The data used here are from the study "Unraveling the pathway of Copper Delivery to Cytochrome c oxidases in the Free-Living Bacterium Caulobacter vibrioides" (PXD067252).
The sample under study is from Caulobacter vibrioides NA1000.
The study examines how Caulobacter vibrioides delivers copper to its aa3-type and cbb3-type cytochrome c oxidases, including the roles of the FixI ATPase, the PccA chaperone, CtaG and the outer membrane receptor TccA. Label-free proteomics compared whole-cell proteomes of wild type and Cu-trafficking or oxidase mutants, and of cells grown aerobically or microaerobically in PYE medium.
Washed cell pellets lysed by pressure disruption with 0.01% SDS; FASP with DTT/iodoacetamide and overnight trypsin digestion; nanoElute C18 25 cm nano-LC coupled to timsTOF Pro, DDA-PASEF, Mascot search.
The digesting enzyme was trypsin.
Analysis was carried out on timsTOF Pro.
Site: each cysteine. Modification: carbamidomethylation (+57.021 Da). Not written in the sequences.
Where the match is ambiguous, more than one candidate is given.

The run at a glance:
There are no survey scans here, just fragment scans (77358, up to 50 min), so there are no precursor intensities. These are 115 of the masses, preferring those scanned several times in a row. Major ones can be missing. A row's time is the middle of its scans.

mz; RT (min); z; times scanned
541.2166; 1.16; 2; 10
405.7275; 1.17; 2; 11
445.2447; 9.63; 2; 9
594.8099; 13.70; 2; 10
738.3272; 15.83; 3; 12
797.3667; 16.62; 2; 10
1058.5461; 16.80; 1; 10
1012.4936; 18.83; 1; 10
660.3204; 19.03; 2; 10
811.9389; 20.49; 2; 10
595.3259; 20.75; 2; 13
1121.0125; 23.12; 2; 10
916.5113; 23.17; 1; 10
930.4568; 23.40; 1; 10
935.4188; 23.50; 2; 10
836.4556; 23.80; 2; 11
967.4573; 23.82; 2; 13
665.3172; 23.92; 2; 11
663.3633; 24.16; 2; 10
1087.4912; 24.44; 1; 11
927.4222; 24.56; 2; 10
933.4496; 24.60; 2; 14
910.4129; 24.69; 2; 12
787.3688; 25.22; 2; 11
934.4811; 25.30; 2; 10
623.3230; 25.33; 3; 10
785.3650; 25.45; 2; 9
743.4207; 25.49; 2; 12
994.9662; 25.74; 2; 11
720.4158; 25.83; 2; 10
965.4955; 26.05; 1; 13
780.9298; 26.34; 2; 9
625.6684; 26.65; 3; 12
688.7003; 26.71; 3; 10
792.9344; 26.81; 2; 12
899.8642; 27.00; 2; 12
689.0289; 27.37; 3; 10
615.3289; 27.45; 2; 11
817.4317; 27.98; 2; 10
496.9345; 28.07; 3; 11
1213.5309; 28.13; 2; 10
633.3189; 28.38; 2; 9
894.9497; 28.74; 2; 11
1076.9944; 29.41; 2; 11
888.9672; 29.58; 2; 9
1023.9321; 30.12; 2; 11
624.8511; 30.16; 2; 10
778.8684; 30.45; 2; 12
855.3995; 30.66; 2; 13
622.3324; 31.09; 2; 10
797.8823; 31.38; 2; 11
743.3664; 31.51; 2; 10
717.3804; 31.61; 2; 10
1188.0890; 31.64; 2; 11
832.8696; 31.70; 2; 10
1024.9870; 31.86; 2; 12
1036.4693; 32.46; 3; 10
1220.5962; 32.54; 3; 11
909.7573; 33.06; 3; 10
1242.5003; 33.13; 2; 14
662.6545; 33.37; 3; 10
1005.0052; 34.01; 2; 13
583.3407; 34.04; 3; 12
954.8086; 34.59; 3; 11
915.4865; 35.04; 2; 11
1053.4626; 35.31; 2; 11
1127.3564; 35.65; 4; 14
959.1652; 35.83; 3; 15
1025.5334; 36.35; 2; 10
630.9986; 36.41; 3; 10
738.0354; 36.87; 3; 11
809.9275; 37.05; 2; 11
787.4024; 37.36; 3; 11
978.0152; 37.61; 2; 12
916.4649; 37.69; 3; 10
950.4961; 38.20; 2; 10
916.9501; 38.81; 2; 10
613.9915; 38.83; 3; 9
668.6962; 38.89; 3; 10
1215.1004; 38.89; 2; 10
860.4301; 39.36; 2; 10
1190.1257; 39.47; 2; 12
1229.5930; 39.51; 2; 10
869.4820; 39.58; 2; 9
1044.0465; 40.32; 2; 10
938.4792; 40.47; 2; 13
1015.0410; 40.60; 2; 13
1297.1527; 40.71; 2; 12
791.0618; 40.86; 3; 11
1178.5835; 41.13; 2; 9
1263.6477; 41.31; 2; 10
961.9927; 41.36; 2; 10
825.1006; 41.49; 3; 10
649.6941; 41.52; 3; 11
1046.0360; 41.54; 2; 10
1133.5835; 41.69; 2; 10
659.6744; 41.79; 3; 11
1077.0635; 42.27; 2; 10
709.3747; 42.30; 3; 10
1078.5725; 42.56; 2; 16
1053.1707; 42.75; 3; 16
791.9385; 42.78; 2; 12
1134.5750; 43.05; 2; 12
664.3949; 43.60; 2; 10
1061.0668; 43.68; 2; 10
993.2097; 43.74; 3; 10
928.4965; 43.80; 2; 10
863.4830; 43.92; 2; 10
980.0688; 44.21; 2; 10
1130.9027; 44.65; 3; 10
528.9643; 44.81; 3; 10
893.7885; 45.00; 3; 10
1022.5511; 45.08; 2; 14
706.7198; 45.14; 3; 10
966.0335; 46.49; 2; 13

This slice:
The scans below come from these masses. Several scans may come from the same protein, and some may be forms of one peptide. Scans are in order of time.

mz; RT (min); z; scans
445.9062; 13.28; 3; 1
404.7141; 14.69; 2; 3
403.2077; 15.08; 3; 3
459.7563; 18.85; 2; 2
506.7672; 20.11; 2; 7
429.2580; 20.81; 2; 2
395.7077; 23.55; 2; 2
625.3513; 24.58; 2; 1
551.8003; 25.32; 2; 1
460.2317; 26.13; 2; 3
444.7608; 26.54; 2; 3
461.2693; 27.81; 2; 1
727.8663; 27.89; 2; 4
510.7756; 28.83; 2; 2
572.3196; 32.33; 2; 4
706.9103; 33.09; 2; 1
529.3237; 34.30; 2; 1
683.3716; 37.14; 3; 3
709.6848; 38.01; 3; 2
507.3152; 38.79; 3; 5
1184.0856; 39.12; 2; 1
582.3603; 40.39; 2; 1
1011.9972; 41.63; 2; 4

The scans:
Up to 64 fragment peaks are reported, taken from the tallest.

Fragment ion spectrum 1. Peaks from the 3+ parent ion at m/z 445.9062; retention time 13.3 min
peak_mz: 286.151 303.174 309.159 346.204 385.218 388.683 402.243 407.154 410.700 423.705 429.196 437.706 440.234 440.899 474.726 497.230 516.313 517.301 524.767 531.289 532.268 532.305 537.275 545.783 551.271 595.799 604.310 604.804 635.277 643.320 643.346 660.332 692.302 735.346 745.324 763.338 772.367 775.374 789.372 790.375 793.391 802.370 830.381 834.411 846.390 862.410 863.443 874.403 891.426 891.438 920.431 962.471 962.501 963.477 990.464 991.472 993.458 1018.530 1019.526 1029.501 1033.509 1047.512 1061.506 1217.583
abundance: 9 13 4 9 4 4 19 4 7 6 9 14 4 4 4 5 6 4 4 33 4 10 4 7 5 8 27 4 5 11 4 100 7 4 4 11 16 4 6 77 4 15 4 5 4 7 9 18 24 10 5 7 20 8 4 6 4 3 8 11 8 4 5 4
Identified fragments: 346.204 (y4+), 410.700 (b6++), 437.706 (b7-NH3++), 440.234 (p-NH3+++), 516.313 (y6+), 551.271 (b10-NH3++), 595.799 (y11-NH3++), 604.310 (y11++), 802.370 (b6-H2O+), 874.403 (b7-NH3+), 891.426 (b7+), 1019.526 (a9+), 1029.501 (b9-H2O+), 1047.512 (b9+)
Candidates, best first:
* KQDRYEAVGAAK, tentative, 45%
* QDRYEAVGAAKK, speculative, 10%
Source protein: Polyribonucleotide nucleotidyltransferase (pnp, B8GWZ0), if the peptide is right
Probable second peptide in the scan: VEEEVQR [z=2] - 303.174 (y2+), 402.243 (y3+), 531.289 (y4+), 660.332 (y5+), 789.372 (y6+)

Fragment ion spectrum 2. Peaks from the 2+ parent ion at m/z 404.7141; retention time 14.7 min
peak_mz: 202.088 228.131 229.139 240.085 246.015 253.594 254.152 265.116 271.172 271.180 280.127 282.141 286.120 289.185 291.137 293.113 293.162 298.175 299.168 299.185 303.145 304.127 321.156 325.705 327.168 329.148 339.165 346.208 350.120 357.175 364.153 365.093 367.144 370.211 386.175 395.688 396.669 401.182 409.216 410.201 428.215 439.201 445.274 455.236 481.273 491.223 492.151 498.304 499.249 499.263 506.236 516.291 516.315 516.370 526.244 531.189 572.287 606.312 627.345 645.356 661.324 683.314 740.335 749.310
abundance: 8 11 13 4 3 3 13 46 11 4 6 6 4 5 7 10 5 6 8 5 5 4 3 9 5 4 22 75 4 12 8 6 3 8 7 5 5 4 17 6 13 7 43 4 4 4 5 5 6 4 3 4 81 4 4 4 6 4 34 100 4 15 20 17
Identified fragments: 265.116 (a2+), 289.185 (y3+), 293.113 (b2+), 299.168 (AVGA internal), 346.208 (y4+), 357.175 (EAVG internal), 364.153 (b3+), 445.274 (y5+), 516.315 (y6+), 627.345 (y7-H2O+), 645.356 (y7+)
Candidates, best first:
* YEAVGAAK, firm, 99%
Source protein: Polyribonucleotide nucleotidyltransferase (pnp, B8GWZ0)

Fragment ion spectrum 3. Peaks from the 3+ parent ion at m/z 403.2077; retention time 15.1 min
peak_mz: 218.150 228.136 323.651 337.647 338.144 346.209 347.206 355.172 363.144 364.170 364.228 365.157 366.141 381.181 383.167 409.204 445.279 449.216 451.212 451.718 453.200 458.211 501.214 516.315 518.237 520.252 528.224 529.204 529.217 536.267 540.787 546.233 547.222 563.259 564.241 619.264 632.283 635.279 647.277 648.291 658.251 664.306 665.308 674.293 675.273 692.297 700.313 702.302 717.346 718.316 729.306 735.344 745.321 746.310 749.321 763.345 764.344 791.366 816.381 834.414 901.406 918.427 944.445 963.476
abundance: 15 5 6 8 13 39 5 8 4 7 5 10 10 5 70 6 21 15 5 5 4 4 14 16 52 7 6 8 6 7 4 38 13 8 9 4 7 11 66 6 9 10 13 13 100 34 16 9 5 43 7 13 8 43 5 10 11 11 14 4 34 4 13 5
Relative to scan 2, this peptide measures about 399.19 Da heavier. Shared peaks include scan 2's y4+, y5+ and y6+. Moved by the same mass: that scan's b2+ to 692.297 (b5+ here), b3+ to 763.345 (b6+ here).
Identified fragments: 218.150 (y2+), 228.136 (AVG internal), 337.647 (b5-H2O++), 338.144 (b5-NH3++), 346.209 (y4+), 383.167 (b3-NH3+), 445.279 (y5+), 449.216 (RYE internal), 451.212 (b8-H2O++), 451.718 (b8-H2O++ isotope), 516.315 (y6+), 520.252 (RYEA internal), 546.233 (b4-NH3+), 563.259 (b4+), 564.241 (DRYE internal), 664.306 (a5+), 674.293 (b5-H2O+), 675.273 (b5-NH3+), 692.297 (b5+), 735.344 (a6+), 745.321 (b6-H2O+), 746.310 (b6-NH3+), 763.345 (b6+)
Candidates, best first:
* QDRYEAVGAAK, firm, 99%
Source protein: Polyribonucleotide nucleotidyltransferase (pnp, B8GWZ0)

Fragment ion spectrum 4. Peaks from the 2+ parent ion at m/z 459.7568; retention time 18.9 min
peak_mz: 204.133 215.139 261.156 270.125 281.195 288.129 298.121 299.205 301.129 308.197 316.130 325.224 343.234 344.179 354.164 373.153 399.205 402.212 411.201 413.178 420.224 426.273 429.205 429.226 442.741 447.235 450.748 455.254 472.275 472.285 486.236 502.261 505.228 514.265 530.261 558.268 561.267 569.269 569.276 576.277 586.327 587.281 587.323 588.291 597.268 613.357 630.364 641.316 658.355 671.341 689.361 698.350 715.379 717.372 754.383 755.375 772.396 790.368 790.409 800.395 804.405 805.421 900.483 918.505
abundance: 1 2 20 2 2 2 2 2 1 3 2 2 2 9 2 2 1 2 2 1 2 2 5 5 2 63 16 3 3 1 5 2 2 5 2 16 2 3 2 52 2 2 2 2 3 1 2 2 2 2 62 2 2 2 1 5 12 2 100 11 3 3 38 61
Identified fragments: 204.133 (y2+), 215.139 (TI internal), 261.156 (y3+), 298.121 (EW-H2O internal), 301.129 (WGG internal), 316.130 (EW internal), 325.224 (b3-H2O+), 343.234 (b3+), 344.179 (TIE internal), 373.153 (EWG internal), 429.226 (y4-H2O+), 447.235 (y4+), 450.748 (p-H2O++), 455.254 (b4-NH3+), 472.275 (b4+), 486.236 (IEWG internal), 530.261 (TIEW internal), 558.268 (y5-H2O+), 576.277 (y5+), 630.364 (a5+), 658.355 (b5+), 689.361 (y6+), 698.350 (b6-NH3+), 715.379 (b6+), 754.383 (b7-H2O+), 755.375 (b7-NH3+), 772.396 (b7+), 790.409 (y7+), 918.505 (p+)
Candidates, best first:
* KTIEWGGK, firm, 99%
Source protein: Polyribonucleotide nucleotidyltransferase (pnp, B8GWZ0)

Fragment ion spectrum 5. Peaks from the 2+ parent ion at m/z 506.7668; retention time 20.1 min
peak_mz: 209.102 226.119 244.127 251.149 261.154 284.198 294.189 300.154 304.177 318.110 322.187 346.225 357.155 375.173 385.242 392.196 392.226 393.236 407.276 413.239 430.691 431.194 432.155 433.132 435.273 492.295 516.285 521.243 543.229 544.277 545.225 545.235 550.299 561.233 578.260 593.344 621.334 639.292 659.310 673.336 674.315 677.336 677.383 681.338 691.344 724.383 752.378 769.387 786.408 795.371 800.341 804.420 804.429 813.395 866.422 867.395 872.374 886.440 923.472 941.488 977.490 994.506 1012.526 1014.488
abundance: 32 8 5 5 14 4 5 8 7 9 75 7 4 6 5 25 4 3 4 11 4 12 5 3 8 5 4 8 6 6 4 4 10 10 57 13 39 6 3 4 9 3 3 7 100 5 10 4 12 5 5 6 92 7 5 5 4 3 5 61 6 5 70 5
Identified fragments: 209.102 (b2+), 244.127 (y2-NH3+), 251.149 (HI internal), 261.154 (y2+), 284.198 (ILG internal), 294.189 (a3+), 300.154 (LGE internal), 304.177 (b3-H2O+), 318.110 (GEM internal), 322.187 (b3+), 375.173 (y3-NH3+), 392.196 (y3+), 407.276 (a4+), 413.239 (ILGE internal), 431.194 (LGEM internal), 432.155 (GEMN internal), 435.273 (b4+), 492.295 (b5+), 521.243 (y4+), 561.233 (y5-NH3+), 578.260 (y5+), 593.344 (a6+), 621.334 (b6+), 673.336 (y6-H2O+), 674.315 (y6-NH3+), 691.344 (y6+), 724.383 (a7+), 752.378 (b7+), 786.408 (y7-H2O+), 804.429 (y7+), 866.422 (b8+), 923.472 (y8-H2O+), 941.488 (y8+), 1012.526 (p+)
Candidates, best first:
* AHILGEMNK, firm, 99%
Source protein: Polyribonucleotide nucleotidyltransferase (pnp, B8GWZ0)

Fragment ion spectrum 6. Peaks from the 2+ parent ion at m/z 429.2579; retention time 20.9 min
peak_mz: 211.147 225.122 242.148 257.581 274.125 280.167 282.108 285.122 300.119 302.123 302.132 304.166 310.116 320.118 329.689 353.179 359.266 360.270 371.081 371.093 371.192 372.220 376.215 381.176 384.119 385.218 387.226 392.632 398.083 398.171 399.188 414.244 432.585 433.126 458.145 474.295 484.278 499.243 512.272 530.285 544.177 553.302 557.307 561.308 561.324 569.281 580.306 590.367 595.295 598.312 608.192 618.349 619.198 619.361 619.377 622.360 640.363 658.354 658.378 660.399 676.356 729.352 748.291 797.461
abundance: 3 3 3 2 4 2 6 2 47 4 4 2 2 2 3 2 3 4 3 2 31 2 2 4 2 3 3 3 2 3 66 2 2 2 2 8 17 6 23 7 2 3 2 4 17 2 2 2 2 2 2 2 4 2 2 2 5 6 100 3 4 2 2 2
Identified fragments: 280.167 (b3-NH3+), 282.108 (PSD-H2O internal), 300.119 (PSD internal), 302.132 (SDV internal), 329.689 (y6++), 359.266 (y3+), 399.188 (PSDV internal), 474.295 (y4+), 499.243 (b5+), 512.272 (PSDVL internal), 561.324 (y5+), 580.306 (b6-H2O+), 598.312 (b6+), 640.363 (y6-H2O+), 658.378 (y6+)
Candidates, best first:
* AKPSDVLK, firm, 98%
Source protein: Polyribonucleotide nucleotidyltransferase (pnp, B8GWZ0)

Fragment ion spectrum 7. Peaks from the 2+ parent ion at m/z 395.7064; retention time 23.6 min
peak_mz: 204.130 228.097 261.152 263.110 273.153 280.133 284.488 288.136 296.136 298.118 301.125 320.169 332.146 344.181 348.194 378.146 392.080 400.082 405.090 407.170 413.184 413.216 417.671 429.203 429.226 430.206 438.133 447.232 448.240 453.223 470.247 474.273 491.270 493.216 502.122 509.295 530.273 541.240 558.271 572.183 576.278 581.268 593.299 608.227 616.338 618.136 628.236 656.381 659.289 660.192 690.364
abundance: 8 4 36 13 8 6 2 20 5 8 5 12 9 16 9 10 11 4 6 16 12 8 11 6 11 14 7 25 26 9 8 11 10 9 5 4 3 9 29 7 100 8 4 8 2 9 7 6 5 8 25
Relative to scan 4, this peptide measures about 128.10 Da lighter. Shared peaks include scan 4's y2+, y3+, y4+ and y5+. Shifted by that mass: that scan's b4+ to 344.181 (b3+ here).
Identified fragments: 204.130 (y2+), 261.152 (y3+), 280.133 (y5-NH3++), 344.181 (b3+), 430.206 (y4-NH3+), 447.232 (y4+), 558.271 (y5-H2O+), 576.278 (y5+)
Candidates, best first:
* TIEWGGK, firm, 98%
Source protein: Polyribonucleotide nucleotidyltransferase (pnp, B8GWZ0)

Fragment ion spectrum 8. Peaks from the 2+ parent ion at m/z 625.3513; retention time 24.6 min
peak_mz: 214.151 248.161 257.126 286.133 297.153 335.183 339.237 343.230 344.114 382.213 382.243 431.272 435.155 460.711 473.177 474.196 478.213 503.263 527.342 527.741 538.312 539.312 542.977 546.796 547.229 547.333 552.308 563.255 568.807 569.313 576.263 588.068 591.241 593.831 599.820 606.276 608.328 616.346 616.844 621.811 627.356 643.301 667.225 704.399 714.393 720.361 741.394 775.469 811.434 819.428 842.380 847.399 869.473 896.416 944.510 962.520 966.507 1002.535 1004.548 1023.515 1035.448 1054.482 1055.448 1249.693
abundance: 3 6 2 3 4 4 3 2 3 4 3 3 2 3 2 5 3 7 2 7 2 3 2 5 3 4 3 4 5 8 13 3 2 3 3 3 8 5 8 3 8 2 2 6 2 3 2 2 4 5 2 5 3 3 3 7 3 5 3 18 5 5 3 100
Identified fragments: 248.161 (y2+), 431.272 (b4+), 503.263 (y9-H2O++), 568.807 (y10++), 616.346 (p-H2O++), 616.844 (p-NH3++), 643.301 (b6-H2O+), 704.399 (y6+), 819.428 (y7+), 966.507 (y8+), 1002.535 (b9+), 1023.515 (y9+), 1249.693 (p+)
Candidates, best first:
* LLGFDDRGKTK, firm, 99%
Source protein: Polyribonucleotide nucleotidyltransferase (pnp, B8GWZ0)

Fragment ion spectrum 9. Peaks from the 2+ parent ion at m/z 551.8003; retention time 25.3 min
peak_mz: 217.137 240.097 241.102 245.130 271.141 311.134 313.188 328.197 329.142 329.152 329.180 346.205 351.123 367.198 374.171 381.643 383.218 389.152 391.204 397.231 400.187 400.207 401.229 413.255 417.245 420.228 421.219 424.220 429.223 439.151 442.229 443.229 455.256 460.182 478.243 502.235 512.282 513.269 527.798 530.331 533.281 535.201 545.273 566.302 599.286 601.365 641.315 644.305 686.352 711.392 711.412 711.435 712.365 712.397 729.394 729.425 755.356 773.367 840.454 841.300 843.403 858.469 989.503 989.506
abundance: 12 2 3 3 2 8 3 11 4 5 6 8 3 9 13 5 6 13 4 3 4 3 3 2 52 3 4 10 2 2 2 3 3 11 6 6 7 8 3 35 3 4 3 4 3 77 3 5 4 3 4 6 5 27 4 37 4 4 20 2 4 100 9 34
Identified fragments: 217.137 (a2+), 245.130 (b2+), 271.141 (AQA internal), 311.134 (EQA-H2O internal), 313.188 (QAL internal), 328.197 (y3-H2O+), 329.142 (EQA internal), 329.180 (y3-NH3+), 346.205 (y3+), 374.171 (b3+), 417.245 (y4+), 421.219 (y8-NH3++), 442.229 (EQAL internal), 460.182 (MEQA internal), 502.235 (b4+), 530.331 (y5+), 601.365 (y6+), 686.352 (b6+), 712.397 (y7-NH3+), 729.425 (y7+), 840.454 (y8-H2O+), 858.469 (y8+), 989.506 (y9+)
Candidates, best first:
* IMEQALAQAK, firm, 99%
Source protein: Polyribonucleotide nucleotidyltransferase (pnp, B8GWZ0)

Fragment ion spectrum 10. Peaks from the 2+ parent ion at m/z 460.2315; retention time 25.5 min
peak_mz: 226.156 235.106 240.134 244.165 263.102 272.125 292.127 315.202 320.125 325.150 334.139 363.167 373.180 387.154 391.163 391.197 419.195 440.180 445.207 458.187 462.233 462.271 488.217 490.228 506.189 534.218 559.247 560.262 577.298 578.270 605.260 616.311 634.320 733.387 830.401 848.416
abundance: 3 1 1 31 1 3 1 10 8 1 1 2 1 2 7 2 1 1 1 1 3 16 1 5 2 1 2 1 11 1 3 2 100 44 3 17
Identified fragments: 226.156 (y2-H2O+), 235.106 (DF-CO internal), 244.165 (y2+), 263.102 (DF internal), 272.125 (DVG internal), 315.202 (y3+), 320.125 (GDF internal), 325.150 (b4-H2O+), 334.139 (DFA internal), 387.154 (DVGD internal), 391.163 (GDFA internal), 419.195 (VGDF internal), 440.180 (b5-H2O+), 458.187 (b5+), 462.271 (y4+), 577.298 (y5+), 605.260 (b6+), 616.311 (y6-H2O+), 634.320 (y6+), 733.387 (y7+), 830.401 (y8-H2O+), 848.416 (y8+)
Candidates, best first:
* ADVGDFAPK, firm, 99%
Source protein: Polyribonucleotide nucleotidyltransferase (pnp, B8GWZ0)

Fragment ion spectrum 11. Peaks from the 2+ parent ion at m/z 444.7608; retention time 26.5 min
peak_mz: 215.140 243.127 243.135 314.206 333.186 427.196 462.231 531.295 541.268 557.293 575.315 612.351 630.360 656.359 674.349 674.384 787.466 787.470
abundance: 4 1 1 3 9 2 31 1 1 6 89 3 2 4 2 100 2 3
Identified fragments: 215.140 (b2+), 243.135 (LE internal), 314.206 (b3+), 333.186 (y3+), 462.231 (y4+), 575.315 (y5+), 674.384 (y6+), 787.466 (y7+)
Candidates, best first:
* TLVLETGR, firm, 99%
Source protein: Polyribonucleotide nucleotidyltransferase (pnp, B8GWZ0)

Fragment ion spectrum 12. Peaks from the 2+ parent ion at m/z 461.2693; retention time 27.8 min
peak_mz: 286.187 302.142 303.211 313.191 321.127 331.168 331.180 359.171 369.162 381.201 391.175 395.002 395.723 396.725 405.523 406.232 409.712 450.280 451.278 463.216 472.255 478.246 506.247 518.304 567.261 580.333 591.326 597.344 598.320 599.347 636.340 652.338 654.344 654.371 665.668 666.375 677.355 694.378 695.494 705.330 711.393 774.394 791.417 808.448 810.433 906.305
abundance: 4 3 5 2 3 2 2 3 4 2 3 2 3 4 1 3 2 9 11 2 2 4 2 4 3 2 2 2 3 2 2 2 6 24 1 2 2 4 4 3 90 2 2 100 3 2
Identified fragments: 286.187 (y2-NH3+), 303.211 (y2+), 359.171 (PGGF internal), 450.280 (y3+), 472.255 (b5+), 580.333 (y4-NH3+), 597.344 (y4+), 654.371 (y5+), 694.378 (y6-NH3+), 711.393 (y6+), 791.417 (y7-NH3+), 808.448 (y7+)
Candidates, best first:
* IPGGFFKR, firm, 99%
Source protein: Polyribonucleotide nucleotidyltransferase (pnp, B8GWZ0)

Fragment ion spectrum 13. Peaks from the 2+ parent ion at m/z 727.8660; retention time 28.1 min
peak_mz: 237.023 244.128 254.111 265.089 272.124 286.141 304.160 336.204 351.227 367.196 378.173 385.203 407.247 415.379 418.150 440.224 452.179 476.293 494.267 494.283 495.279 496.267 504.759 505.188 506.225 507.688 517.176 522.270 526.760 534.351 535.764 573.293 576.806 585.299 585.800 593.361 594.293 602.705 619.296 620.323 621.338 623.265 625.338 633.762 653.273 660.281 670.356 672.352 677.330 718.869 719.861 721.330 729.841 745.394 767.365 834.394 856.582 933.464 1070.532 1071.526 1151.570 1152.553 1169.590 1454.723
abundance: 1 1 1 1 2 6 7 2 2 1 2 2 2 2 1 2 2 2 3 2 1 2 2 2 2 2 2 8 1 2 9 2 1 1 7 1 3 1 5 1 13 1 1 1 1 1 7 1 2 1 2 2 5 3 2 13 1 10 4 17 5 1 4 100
Identified fragments: 286.141 (b3+), 304.160 (y2+), 336.204 (VHV internal), 367.196 (b4-H2O+), 385.203 (b4+), 506.225 (y4+), 522.270 (b5+), 526.760 (y9-H2O++), 535.764 (y9++), 585.299 (y10++), 619.296 (y5+), 621.338 (b6+), 670.356 (y12++), 718.869 (p-H2O++), 834.394 (y7+), 933.464 (y8+), 1070.532 (y9+), 1151.570 (b11+), 1152.553 (y10-NH3+), 1169.590 (y10+), 1454.723 (p+)
Candidates, best first:
* DGLVHVSQISN[Deamidated]ER, firm, 99%
Source protein: Polyribonucleotide nucleotidyltransferase (pnp, B8GWZ0)

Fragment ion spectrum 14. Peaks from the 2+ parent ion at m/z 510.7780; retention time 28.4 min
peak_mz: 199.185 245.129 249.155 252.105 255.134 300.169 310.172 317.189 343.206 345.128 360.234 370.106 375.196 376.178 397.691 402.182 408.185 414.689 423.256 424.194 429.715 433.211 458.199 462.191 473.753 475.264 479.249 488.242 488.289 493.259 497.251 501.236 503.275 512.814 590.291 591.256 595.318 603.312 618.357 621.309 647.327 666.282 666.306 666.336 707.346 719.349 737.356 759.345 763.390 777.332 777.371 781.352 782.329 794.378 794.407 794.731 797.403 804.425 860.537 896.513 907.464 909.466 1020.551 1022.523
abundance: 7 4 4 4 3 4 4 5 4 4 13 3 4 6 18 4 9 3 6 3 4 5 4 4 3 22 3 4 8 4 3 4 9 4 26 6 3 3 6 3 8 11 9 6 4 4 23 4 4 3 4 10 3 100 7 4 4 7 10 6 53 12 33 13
Compared with scan 8, the neutral mass is about 229.15 Da lighter. Shifted by that mass: that scan's y6+ to 475.264 (y4+ here), y7+ to 590.291 (y5+ here), y8+ to 737.356 (y6+ here), y9+ to 794.378 (y7+ here).
Identified fragments: 343.206 (y3-NH3+), 360.234 (y3+), 397.691 (y7++), 433.211 (LGFD internal), 475.264 (y4+), 590.291 (y5+), 719.349 (y6-H2O+), 737.356 (y6+), 794.378 (y7+), 907.464 (y8+), 1020.551 (p+)
Candidates, best first:
* LLGFDDRGK, firm, 99%
Source protein: Polyribonucleotide nucleotidyltransferase (pnp, B8GWZ0)

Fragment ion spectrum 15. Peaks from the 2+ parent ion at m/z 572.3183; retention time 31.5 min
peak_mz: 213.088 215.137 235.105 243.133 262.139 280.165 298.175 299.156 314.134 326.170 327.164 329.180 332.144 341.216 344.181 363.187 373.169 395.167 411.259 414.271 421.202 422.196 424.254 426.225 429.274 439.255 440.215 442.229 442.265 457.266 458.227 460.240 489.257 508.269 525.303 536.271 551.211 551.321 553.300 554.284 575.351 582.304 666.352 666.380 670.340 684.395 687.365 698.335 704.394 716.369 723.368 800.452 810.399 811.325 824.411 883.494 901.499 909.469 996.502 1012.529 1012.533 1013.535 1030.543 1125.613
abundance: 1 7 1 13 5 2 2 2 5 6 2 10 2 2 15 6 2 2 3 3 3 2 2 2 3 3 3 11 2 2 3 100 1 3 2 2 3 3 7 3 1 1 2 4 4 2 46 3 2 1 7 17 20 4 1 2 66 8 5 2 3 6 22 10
Identified fragments: 215.137 (a2+), 243.133 (b2+), 262.139 (y2+), 314.134 (PTD internal), 326.170 (b3-H2O+), 329.180 (TIN internal), 341.216 (INI internal), 344.181 (b3+), 363.187 (y3+), 429.274 (a4+), 439.255 (b4-H2O+), 442.229 (y4-H2O+), 442.265 (TINI internal), 457.266 (b4+), 458.227 (ETIN internal), 460.240 (y4+), 553.300 (b5-H2O+), 554.284 (b5-NH3+), 666.380 (b6-H2O+), 670.340 (y6-NH3+), 684.395 (b6+), 687.365 (y6+), 800.452 (y7+), 883.494 (y8-H2O+), 901.499 (y8+), 1012.533 (y9-H2O+), 1030.543 (y9+)
Candidates, best first:
* IETINIPTDK, firm, 99%
Source protein: Polyribonucleotide nucleotidyltransferase (pnp, B8GWZ0)

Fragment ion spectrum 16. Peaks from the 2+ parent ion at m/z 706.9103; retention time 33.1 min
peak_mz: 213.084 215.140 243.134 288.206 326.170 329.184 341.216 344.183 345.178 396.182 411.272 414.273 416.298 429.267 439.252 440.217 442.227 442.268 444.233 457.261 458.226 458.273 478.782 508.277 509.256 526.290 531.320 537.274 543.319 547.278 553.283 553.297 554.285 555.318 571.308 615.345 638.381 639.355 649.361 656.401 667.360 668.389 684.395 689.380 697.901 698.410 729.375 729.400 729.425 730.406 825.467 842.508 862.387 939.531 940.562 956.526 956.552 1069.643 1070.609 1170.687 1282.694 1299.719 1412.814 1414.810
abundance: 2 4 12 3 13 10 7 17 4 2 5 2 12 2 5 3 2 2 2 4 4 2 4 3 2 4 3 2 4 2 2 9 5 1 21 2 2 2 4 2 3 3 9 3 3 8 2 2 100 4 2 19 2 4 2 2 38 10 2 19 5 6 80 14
Compared with scan 15, this peptide measures about 269.18 Da heavier. Recurring here: scan 15's b2+, b3+, b4+ and b6+. Shifted by that mass: that scan's y2+ to 531.320 (y4+ here), y4+ to 729.425 (y6+ here), y6+ to 956.552 (y8+ here), y7+ to 1069.643 (y9+ here), y8+ to 1170.687 (y10+ here).
Identified fragments: 215.140 (a2+), 243.134 (b2+), 288.206 (y2+), 326.170 (b3-H2O+), 329.184 (TIN internal), 341.216 (INI internal), 344.183 (b3+), 345.178 (TDK internal), 416.298 (y3+), 439.252 (b4-H2O+), 442.227 (PTDK internal), 442.268 (TINI internal), 457.261 (b4+), 458.226 (ETIN internal), 478.782 (y8++), 531.320 (y4+), 553.297 (b5-H2O+), 554.285 (b5-NH3+), 555.318 (PTDKI internal), 571.308 (b5+), 615.345 (y5-NH3+), 656.401 (a6+), 667.360 (b6-NH3+), 684.395 (b6+), 697.901 (p-H2O++), 729.425 (y6+), 825.467 (y7-NH3+), 842.508 (y7+), 939.531 (y8-NH3+), 956.552 (y8+), 1069.643 (y9+), 1170.687 (y10+), 1282.694 (y11-NH3+), 1299.719 (y11+), 1412.814 (p+)
Candidates, best first:
* IETINIPTDKIR, firm, 99%
Source protein: Polyribonucleotide nucleotidyltransferase (pnp, B8GWZ0)

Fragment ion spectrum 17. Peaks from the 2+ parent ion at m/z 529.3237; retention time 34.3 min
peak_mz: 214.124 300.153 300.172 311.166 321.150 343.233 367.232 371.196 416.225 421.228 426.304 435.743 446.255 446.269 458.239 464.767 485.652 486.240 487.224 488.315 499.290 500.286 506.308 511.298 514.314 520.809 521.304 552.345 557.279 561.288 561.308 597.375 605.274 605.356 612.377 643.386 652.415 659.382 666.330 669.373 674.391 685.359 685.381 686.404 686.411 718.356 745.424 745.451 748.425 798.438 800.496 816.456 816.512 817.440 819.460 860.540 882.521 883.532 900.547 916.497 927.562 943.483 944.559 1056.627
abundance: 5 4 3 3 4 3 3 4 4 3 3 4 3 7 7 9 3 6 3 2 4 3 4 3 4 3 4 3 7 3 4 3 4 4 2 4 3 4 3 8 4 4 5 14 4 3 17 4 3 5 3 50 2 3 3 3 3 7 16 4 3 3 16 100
Identified fragments: 367.232 (b4-NH3+), 371.196 (AAID internal), 446.269 (y3+), 520.809 (p-NH3++), 561.308 (y4+), 612.377 (b6+), 674.391 (y5+), 745.424 (y6+), 798.438 (b7+), 816.456 (y7+), 944.559 (y8+)
Candidates, best first:
* IKAAIDWIK, firm, 99%
Source protein: Polyribonucleotide nucleotidyltransferase (pnp, B8GWZ0)

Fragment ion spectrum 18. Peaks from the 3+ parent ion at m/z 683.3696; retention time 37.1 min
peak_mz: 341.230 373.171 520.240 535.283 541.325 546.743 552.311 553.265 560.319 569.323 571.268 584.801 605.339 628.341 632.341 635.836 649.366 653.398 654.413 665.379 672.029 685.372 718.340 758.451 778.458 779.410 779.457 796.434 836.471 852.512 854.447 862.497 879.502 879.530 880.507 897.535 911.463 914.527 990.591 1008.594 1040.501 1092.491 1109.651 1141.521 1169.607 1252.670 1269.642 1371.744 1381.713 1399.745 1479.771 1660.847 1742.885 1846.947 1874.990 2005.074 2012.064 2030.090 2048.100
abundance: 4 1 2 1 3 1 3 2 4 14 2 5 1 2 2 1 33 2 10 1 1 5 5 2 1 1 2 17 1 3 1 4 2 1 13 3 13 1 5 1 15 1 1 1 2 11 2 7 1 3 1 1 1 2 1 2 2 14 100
Identified fragments: 341.230 (b3+), 373.171 (KED internal), 520.240 (KEDF internal), 535.283 (y4-NH3+), 541.325 (a5+), 552.311 (y4+), 560.319 (b10-H2O++), 569.323 (b5+), 571.268 (PTKED internal), 584.801 (y9++), 632.341 (y5-NH3+), 649.366 (y5+), 665.379 (b6-NH3+), 718.340 (PTKEDF internal), 779.410 (y6-NH3+), 779.457 (b7+), 796.434 (y6+), 852.512 (a8+), 854.447 (y14++), 862.497 (b8-H2O+), 880.507 (b8+), 911.463 (y7+), 990.591 (b9-H2O+), 1008.594 (b9+), 1040.501 (y8+), 1252.670 (b11+), 1269.642 (y10+), 1371.744 (a12+), 1381.713 (b12-H2O+), 1399.745 (b12+), 1479.771 (y12+), 1742.885 (b15-H2O+), 1846.947 (y15-NH3+), 2048.100 (p+)
Candidates, best first:
* ALRPMLPTKEDFPYTIR, firm, 99%
Source protein: Polyribonucleotide nucleotidyltransferase (pnp, B8GWZ0)

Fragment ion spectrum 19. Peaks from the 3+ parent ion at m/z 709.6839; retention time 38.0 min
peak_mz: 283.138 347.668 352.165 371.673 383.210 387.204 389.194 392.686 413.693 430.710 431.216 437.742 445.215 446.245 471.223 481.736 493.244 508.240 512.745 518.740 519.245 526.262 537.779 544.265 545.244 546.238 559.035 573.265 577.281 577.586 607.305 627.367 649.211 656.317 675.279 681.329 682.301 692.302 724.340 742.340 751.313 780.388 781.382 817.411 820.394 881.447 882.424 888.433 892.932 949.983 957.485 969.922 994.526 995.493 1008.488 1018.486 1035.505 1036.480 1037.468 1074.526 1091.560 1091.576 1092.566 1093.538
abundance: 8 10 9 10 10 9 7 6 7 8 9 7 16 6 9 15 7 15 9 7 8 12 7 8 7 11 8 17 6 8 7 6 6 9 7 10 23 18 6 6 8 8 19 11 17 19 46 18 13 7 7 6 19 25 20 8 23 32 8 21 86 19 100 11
Identified fragments: 371.673 (b7++), 445.215 (b8++), 518.740 (b9++), 519.245 (b9++ isotope), 537.779 (y9-NH3++), 681.329 (y5+), 724.340 (b7-H2O+), 742.340 (b7+), 780.388 (y6+), 881.447 (y7+), 994.526 (y8+), 1008.488 (a9+), 1018.486 (b9-H2O+), 1036.480 (b9+), 1074.526 (y9-NH3+), 1091.576 (y9+)
Candidates, best first:
* SQ[Deamidated]KPGQDFFPLTVNYQEK, tentative, 45%
* SQKPGQ[Deamidated]DFFPLTVNYQEK, speculative, 30%
* SQKPGQDFFPLTVN[Deamidated]YQEK, speculative, 5%
Source protein: Polyribonucleotide nucleotidyltransferase (pnp, B8GWZ0), if the peptide is right

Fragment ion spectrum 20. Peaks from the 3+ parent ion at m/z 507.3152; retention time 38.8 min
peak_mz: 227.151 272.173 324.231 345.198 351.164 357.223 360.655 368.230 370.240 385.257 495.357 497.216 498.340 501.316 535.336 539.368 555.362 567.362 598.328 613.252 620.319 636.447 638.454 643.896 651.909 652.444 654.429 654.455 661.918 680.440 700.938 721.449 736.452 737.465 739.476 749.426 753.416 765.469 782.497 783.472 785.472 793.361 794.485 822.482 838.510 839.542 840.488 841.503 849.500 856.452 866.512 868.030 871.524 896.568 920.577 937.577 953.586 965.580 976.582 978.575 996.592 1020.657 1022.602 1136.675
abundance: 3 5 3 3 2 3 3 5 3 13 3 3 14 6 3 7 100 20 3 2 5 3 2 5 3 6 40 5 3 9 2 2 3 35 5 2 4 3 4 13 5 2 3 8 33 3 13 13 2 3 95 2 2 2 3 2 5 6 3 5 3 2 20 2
Identified fragments: 272.173 (y2+), 324.231 (PIL internal), 357.223 (b3+), 368.230 (y3-NH3+), 385.257 (y3+), 498.340 (y4+), 501.316 (p-H2O+++), 539.368 (a5+), 555.362 (y5+), 567.362 (b5+), 654.429 (y6+), 680.440 (b6+), 700.938 (y13-H2O++), 737.465 (b7+), 765.469 (y7-H2O+), 783.472 (y7+), 822.482 (y8-H2O+), 838.510 (a8+), 840.488 (y8+), 866.512 (b8+), 953.586 (y9+), 965.580 (b9+), 1022.602 (b10+)
Candidates, best first:
* TVRPILGEVGILPR, firm, 99%
Source protein: Polyribonucleotide nucleotidyltransferase (pnp, B8GWZ0)

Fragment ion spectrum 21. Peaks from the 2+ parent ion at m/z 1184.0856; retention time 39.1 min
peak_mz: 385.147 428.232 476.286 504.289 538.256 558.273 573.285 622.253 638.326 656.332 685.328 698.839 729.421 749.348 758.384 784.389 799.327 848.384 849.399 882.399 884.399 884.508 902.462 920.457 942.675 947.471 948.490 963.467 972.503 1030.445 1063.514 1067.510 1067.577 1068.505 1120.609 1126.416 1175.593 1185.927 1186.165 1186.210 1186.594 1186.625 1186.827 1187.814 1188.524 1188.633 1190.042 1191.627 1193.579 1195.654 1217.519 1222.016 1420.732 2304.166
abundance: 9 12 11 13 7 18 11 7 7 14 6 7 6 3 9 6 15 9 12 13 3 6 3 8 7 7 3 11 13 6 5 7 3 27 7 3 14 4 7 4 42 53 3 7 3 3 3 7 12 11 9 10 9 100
Identified fragments: 638.326 (y5+), 685.328 (b7+), 749.348 (y6-H2O+), 848.384 (b8+), 882.399 (y7+), 947.471 (b9+), 963.467 (y17++), 1067.510 (b19++), 1175.593 (p-NH3++), 1193.579 (y10+), 1420.732 (y12+)
Candidates, best first:
* VGWVDGAYVLNPTLDEM[Oxidation]KESK, good, 90%
Source protein: Polyribonucleotide nucleotidyltransferase (pnp, B8GWZ0)

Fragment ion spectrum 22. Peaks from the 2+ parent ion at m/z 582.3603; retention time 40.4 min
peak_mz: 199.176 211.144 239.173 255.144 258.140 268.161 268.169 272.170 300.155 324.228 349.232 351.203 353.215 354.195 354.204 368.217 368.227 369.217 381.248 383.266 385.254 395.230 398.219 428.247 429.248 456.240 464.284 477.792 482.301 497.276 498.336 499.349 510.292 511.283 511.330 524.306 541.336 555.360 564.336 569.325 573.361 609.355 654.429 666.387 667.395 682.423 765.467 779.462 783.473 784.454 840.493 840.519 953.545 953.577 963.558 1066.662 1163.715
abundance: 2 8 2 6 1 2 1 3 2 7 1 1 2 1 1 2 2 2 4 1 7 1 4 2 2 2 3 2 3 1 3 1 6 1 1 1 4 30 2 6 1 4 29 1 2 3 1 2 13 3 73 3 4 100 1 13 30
Against scan 20, the neutral mass is about 356.22 Da lighter. The peaks in common include that scan's y2+, y3+, y4+, y5+, y6+, y7+, y8+ and y9+. Shifted by that mass: scan 20's b5+ to 211.144 (b2+ here), b6+ to 324.228 (b3+ here), b7+ to 381.248 (b4+ here), b8+ to 510.292 (b5+ here), b9+ to 609.355 (b6+ here).
Identified fragments: 211.144 (b2+), 255.144 (y2-NH3+), 272.170 (y2+), 300.155 (LGE internal), 324.228 (b3+), 368.227 (y3-NH3+), 381.248 (b4+), 383.266 (VGIL internal), 385.254 (y3+), 498.336 (y4+), 510.292 (b5+), 555.360 (y5+), 573.361 (p-H2O++), 609.355 (b6+), 654.429 (y6+), 666.387 (b7+), 765.467 (y7-H2O+), 779.462 (b8+), 783.473 (y7+), 840.493 (y8+), 953.577 (y9+), 1066.662 (y10+), 1163.715 (p+)
Candidates, best first:
* PILGEVGILPR, firm, 99%
Source protein: Polyribonucleotide nucleotidyltransferase (pnp, B8GWZ0)

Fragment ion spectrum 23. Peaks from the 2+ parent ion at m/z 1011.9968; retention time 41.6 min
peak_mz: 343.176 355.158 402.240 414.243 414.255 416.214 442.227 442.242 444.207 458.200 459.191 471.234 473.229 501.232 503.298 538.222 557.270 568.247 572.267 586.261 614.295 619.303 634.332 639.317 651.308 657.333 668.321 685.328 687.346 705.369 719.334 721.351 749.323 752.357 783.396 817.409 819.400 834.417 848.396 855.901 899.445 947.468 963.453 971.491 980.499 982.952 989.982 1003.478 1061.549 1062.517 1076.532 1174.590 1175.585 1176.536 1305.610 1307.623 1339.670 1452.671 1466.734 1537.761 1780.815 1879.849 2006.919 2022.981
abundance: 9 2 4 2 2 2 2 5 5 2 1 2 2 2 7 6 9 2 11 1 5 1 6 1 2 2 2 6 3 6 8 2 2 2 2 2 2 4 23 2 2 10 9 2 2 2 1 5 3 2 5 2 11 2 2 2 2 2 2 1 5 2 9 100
Relative to scan 21, this peptide measures about 344.18 Da lighter. Recurring here: that scan's b7+, b8+ and b9+. Moved by the same mass: that scan's y7+ to 538.222 (y4+ here), y12+ to 1076.532 (y9+ here).
Identified fragments: 343.176 (b3+), 442.242 (b4+), 538.222 (y4+), 557.270 (b5+), 614.295 (b6+), 651.308 (y5+), 657.333 (a7+), 685.328 (b7+), 752.357 (y6+), 848.396 (b8+), 899.445 (y8-CH4SO+), 947.468 (b9+), 963.453 (y8+), 1003.478 (p-NH3++), 1076.532 (y9+), 1174.590 (b11+), 1175.585 (y10+), 1466.734 (y13+), 2022.981 (p+)
Candidates, best first:
* VGWVDGAYVLNPTLDEM[Oxidation]K, firm, 99%
Source protein: Polyribonucleotide nucleotidyltransferase (pnp, B8GWZ0)
Probable second peptide in the scan: SGVAEGAFENDLEAMTQVR [z=2] - 444.207 (b5+), 501.232 (b6+), 503.298 (y4+), 572.267 (b7+), 634.332 (y5+), 705.369 (y6+), 719.334 (b8+), 834.417 (y7+), 1305.610 (y11+), 1780.815 (y16+)

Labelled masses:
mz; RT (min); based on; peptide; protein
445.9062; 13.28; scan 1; KQDRYEAVGAAK (only a guess); pnp, if the peptide is right
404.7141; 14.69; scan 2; YEAVGAAK; pnp
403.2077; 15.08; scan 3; QDRYEAVGAAK; pnp
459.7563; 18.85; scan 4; KTIEWGGK; pnp
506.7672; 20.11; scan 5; AHILGEMNK; pnp
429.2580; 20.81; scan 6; AKPSDVLK; pnp
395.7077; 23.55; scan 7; TIEWGGK; pnp
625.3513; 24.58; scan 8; LLGFDDRGKTK; pnp
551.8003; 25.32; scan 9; IMEQALAQAK; pnp
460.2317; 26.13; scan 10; ADVGDFAPK; pnp
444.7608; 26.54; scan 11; TLVLETGR; pnp
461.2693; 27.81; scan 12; IPGGFFKR; pnp
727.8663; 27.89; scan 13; DGLVHVSQISN[Deamidated]ER; pnp
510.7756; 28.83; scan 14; LLGFDDRGK; pnp
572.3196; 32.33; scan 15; IETINIPTDK; pnp
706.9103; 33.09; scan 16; IETINIPTDKIR; pnp
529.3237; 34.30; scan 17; IKAAIDWIK; pnp
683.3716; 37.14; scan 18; ALRPMLPTKEDFPYTIR; pnp
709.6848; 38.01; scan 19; SQ[Deamidated]KPGQDFFPLTVNYQEK (only a guess); pnp, if the peptide is right
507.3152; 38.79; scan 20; TVRPILGEVGILPR; pnp
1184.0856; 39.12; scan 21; VGWVDGAYVLNPTLDEM[Oxidation]KESK; pnp
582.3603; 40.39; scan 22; PILGEVGILPR; pnp
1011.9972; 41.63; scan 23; VGWVDGAYVLNPTLDEM[Oxidation]K; pnp

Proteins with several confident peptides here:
- Scans 2, 3, 4, 5, 6, 7, 8, 9, 10, 11, 12, 13, 14, 15, 16, 17, 18, 20, 21, 22 and 23: 21 peptides of Polyribonucleotide nucleotidyltransferase (pnp, B8GWZ0). These scans cover residues 7-22, 73-80, 154-174, 263-273, 325-338, 412-428, 520-529, 533-541, 548-568, 607-615, 648-660, 662-669 and 678-688 of its 712 residues. Scans 1 and 19 may belong here too.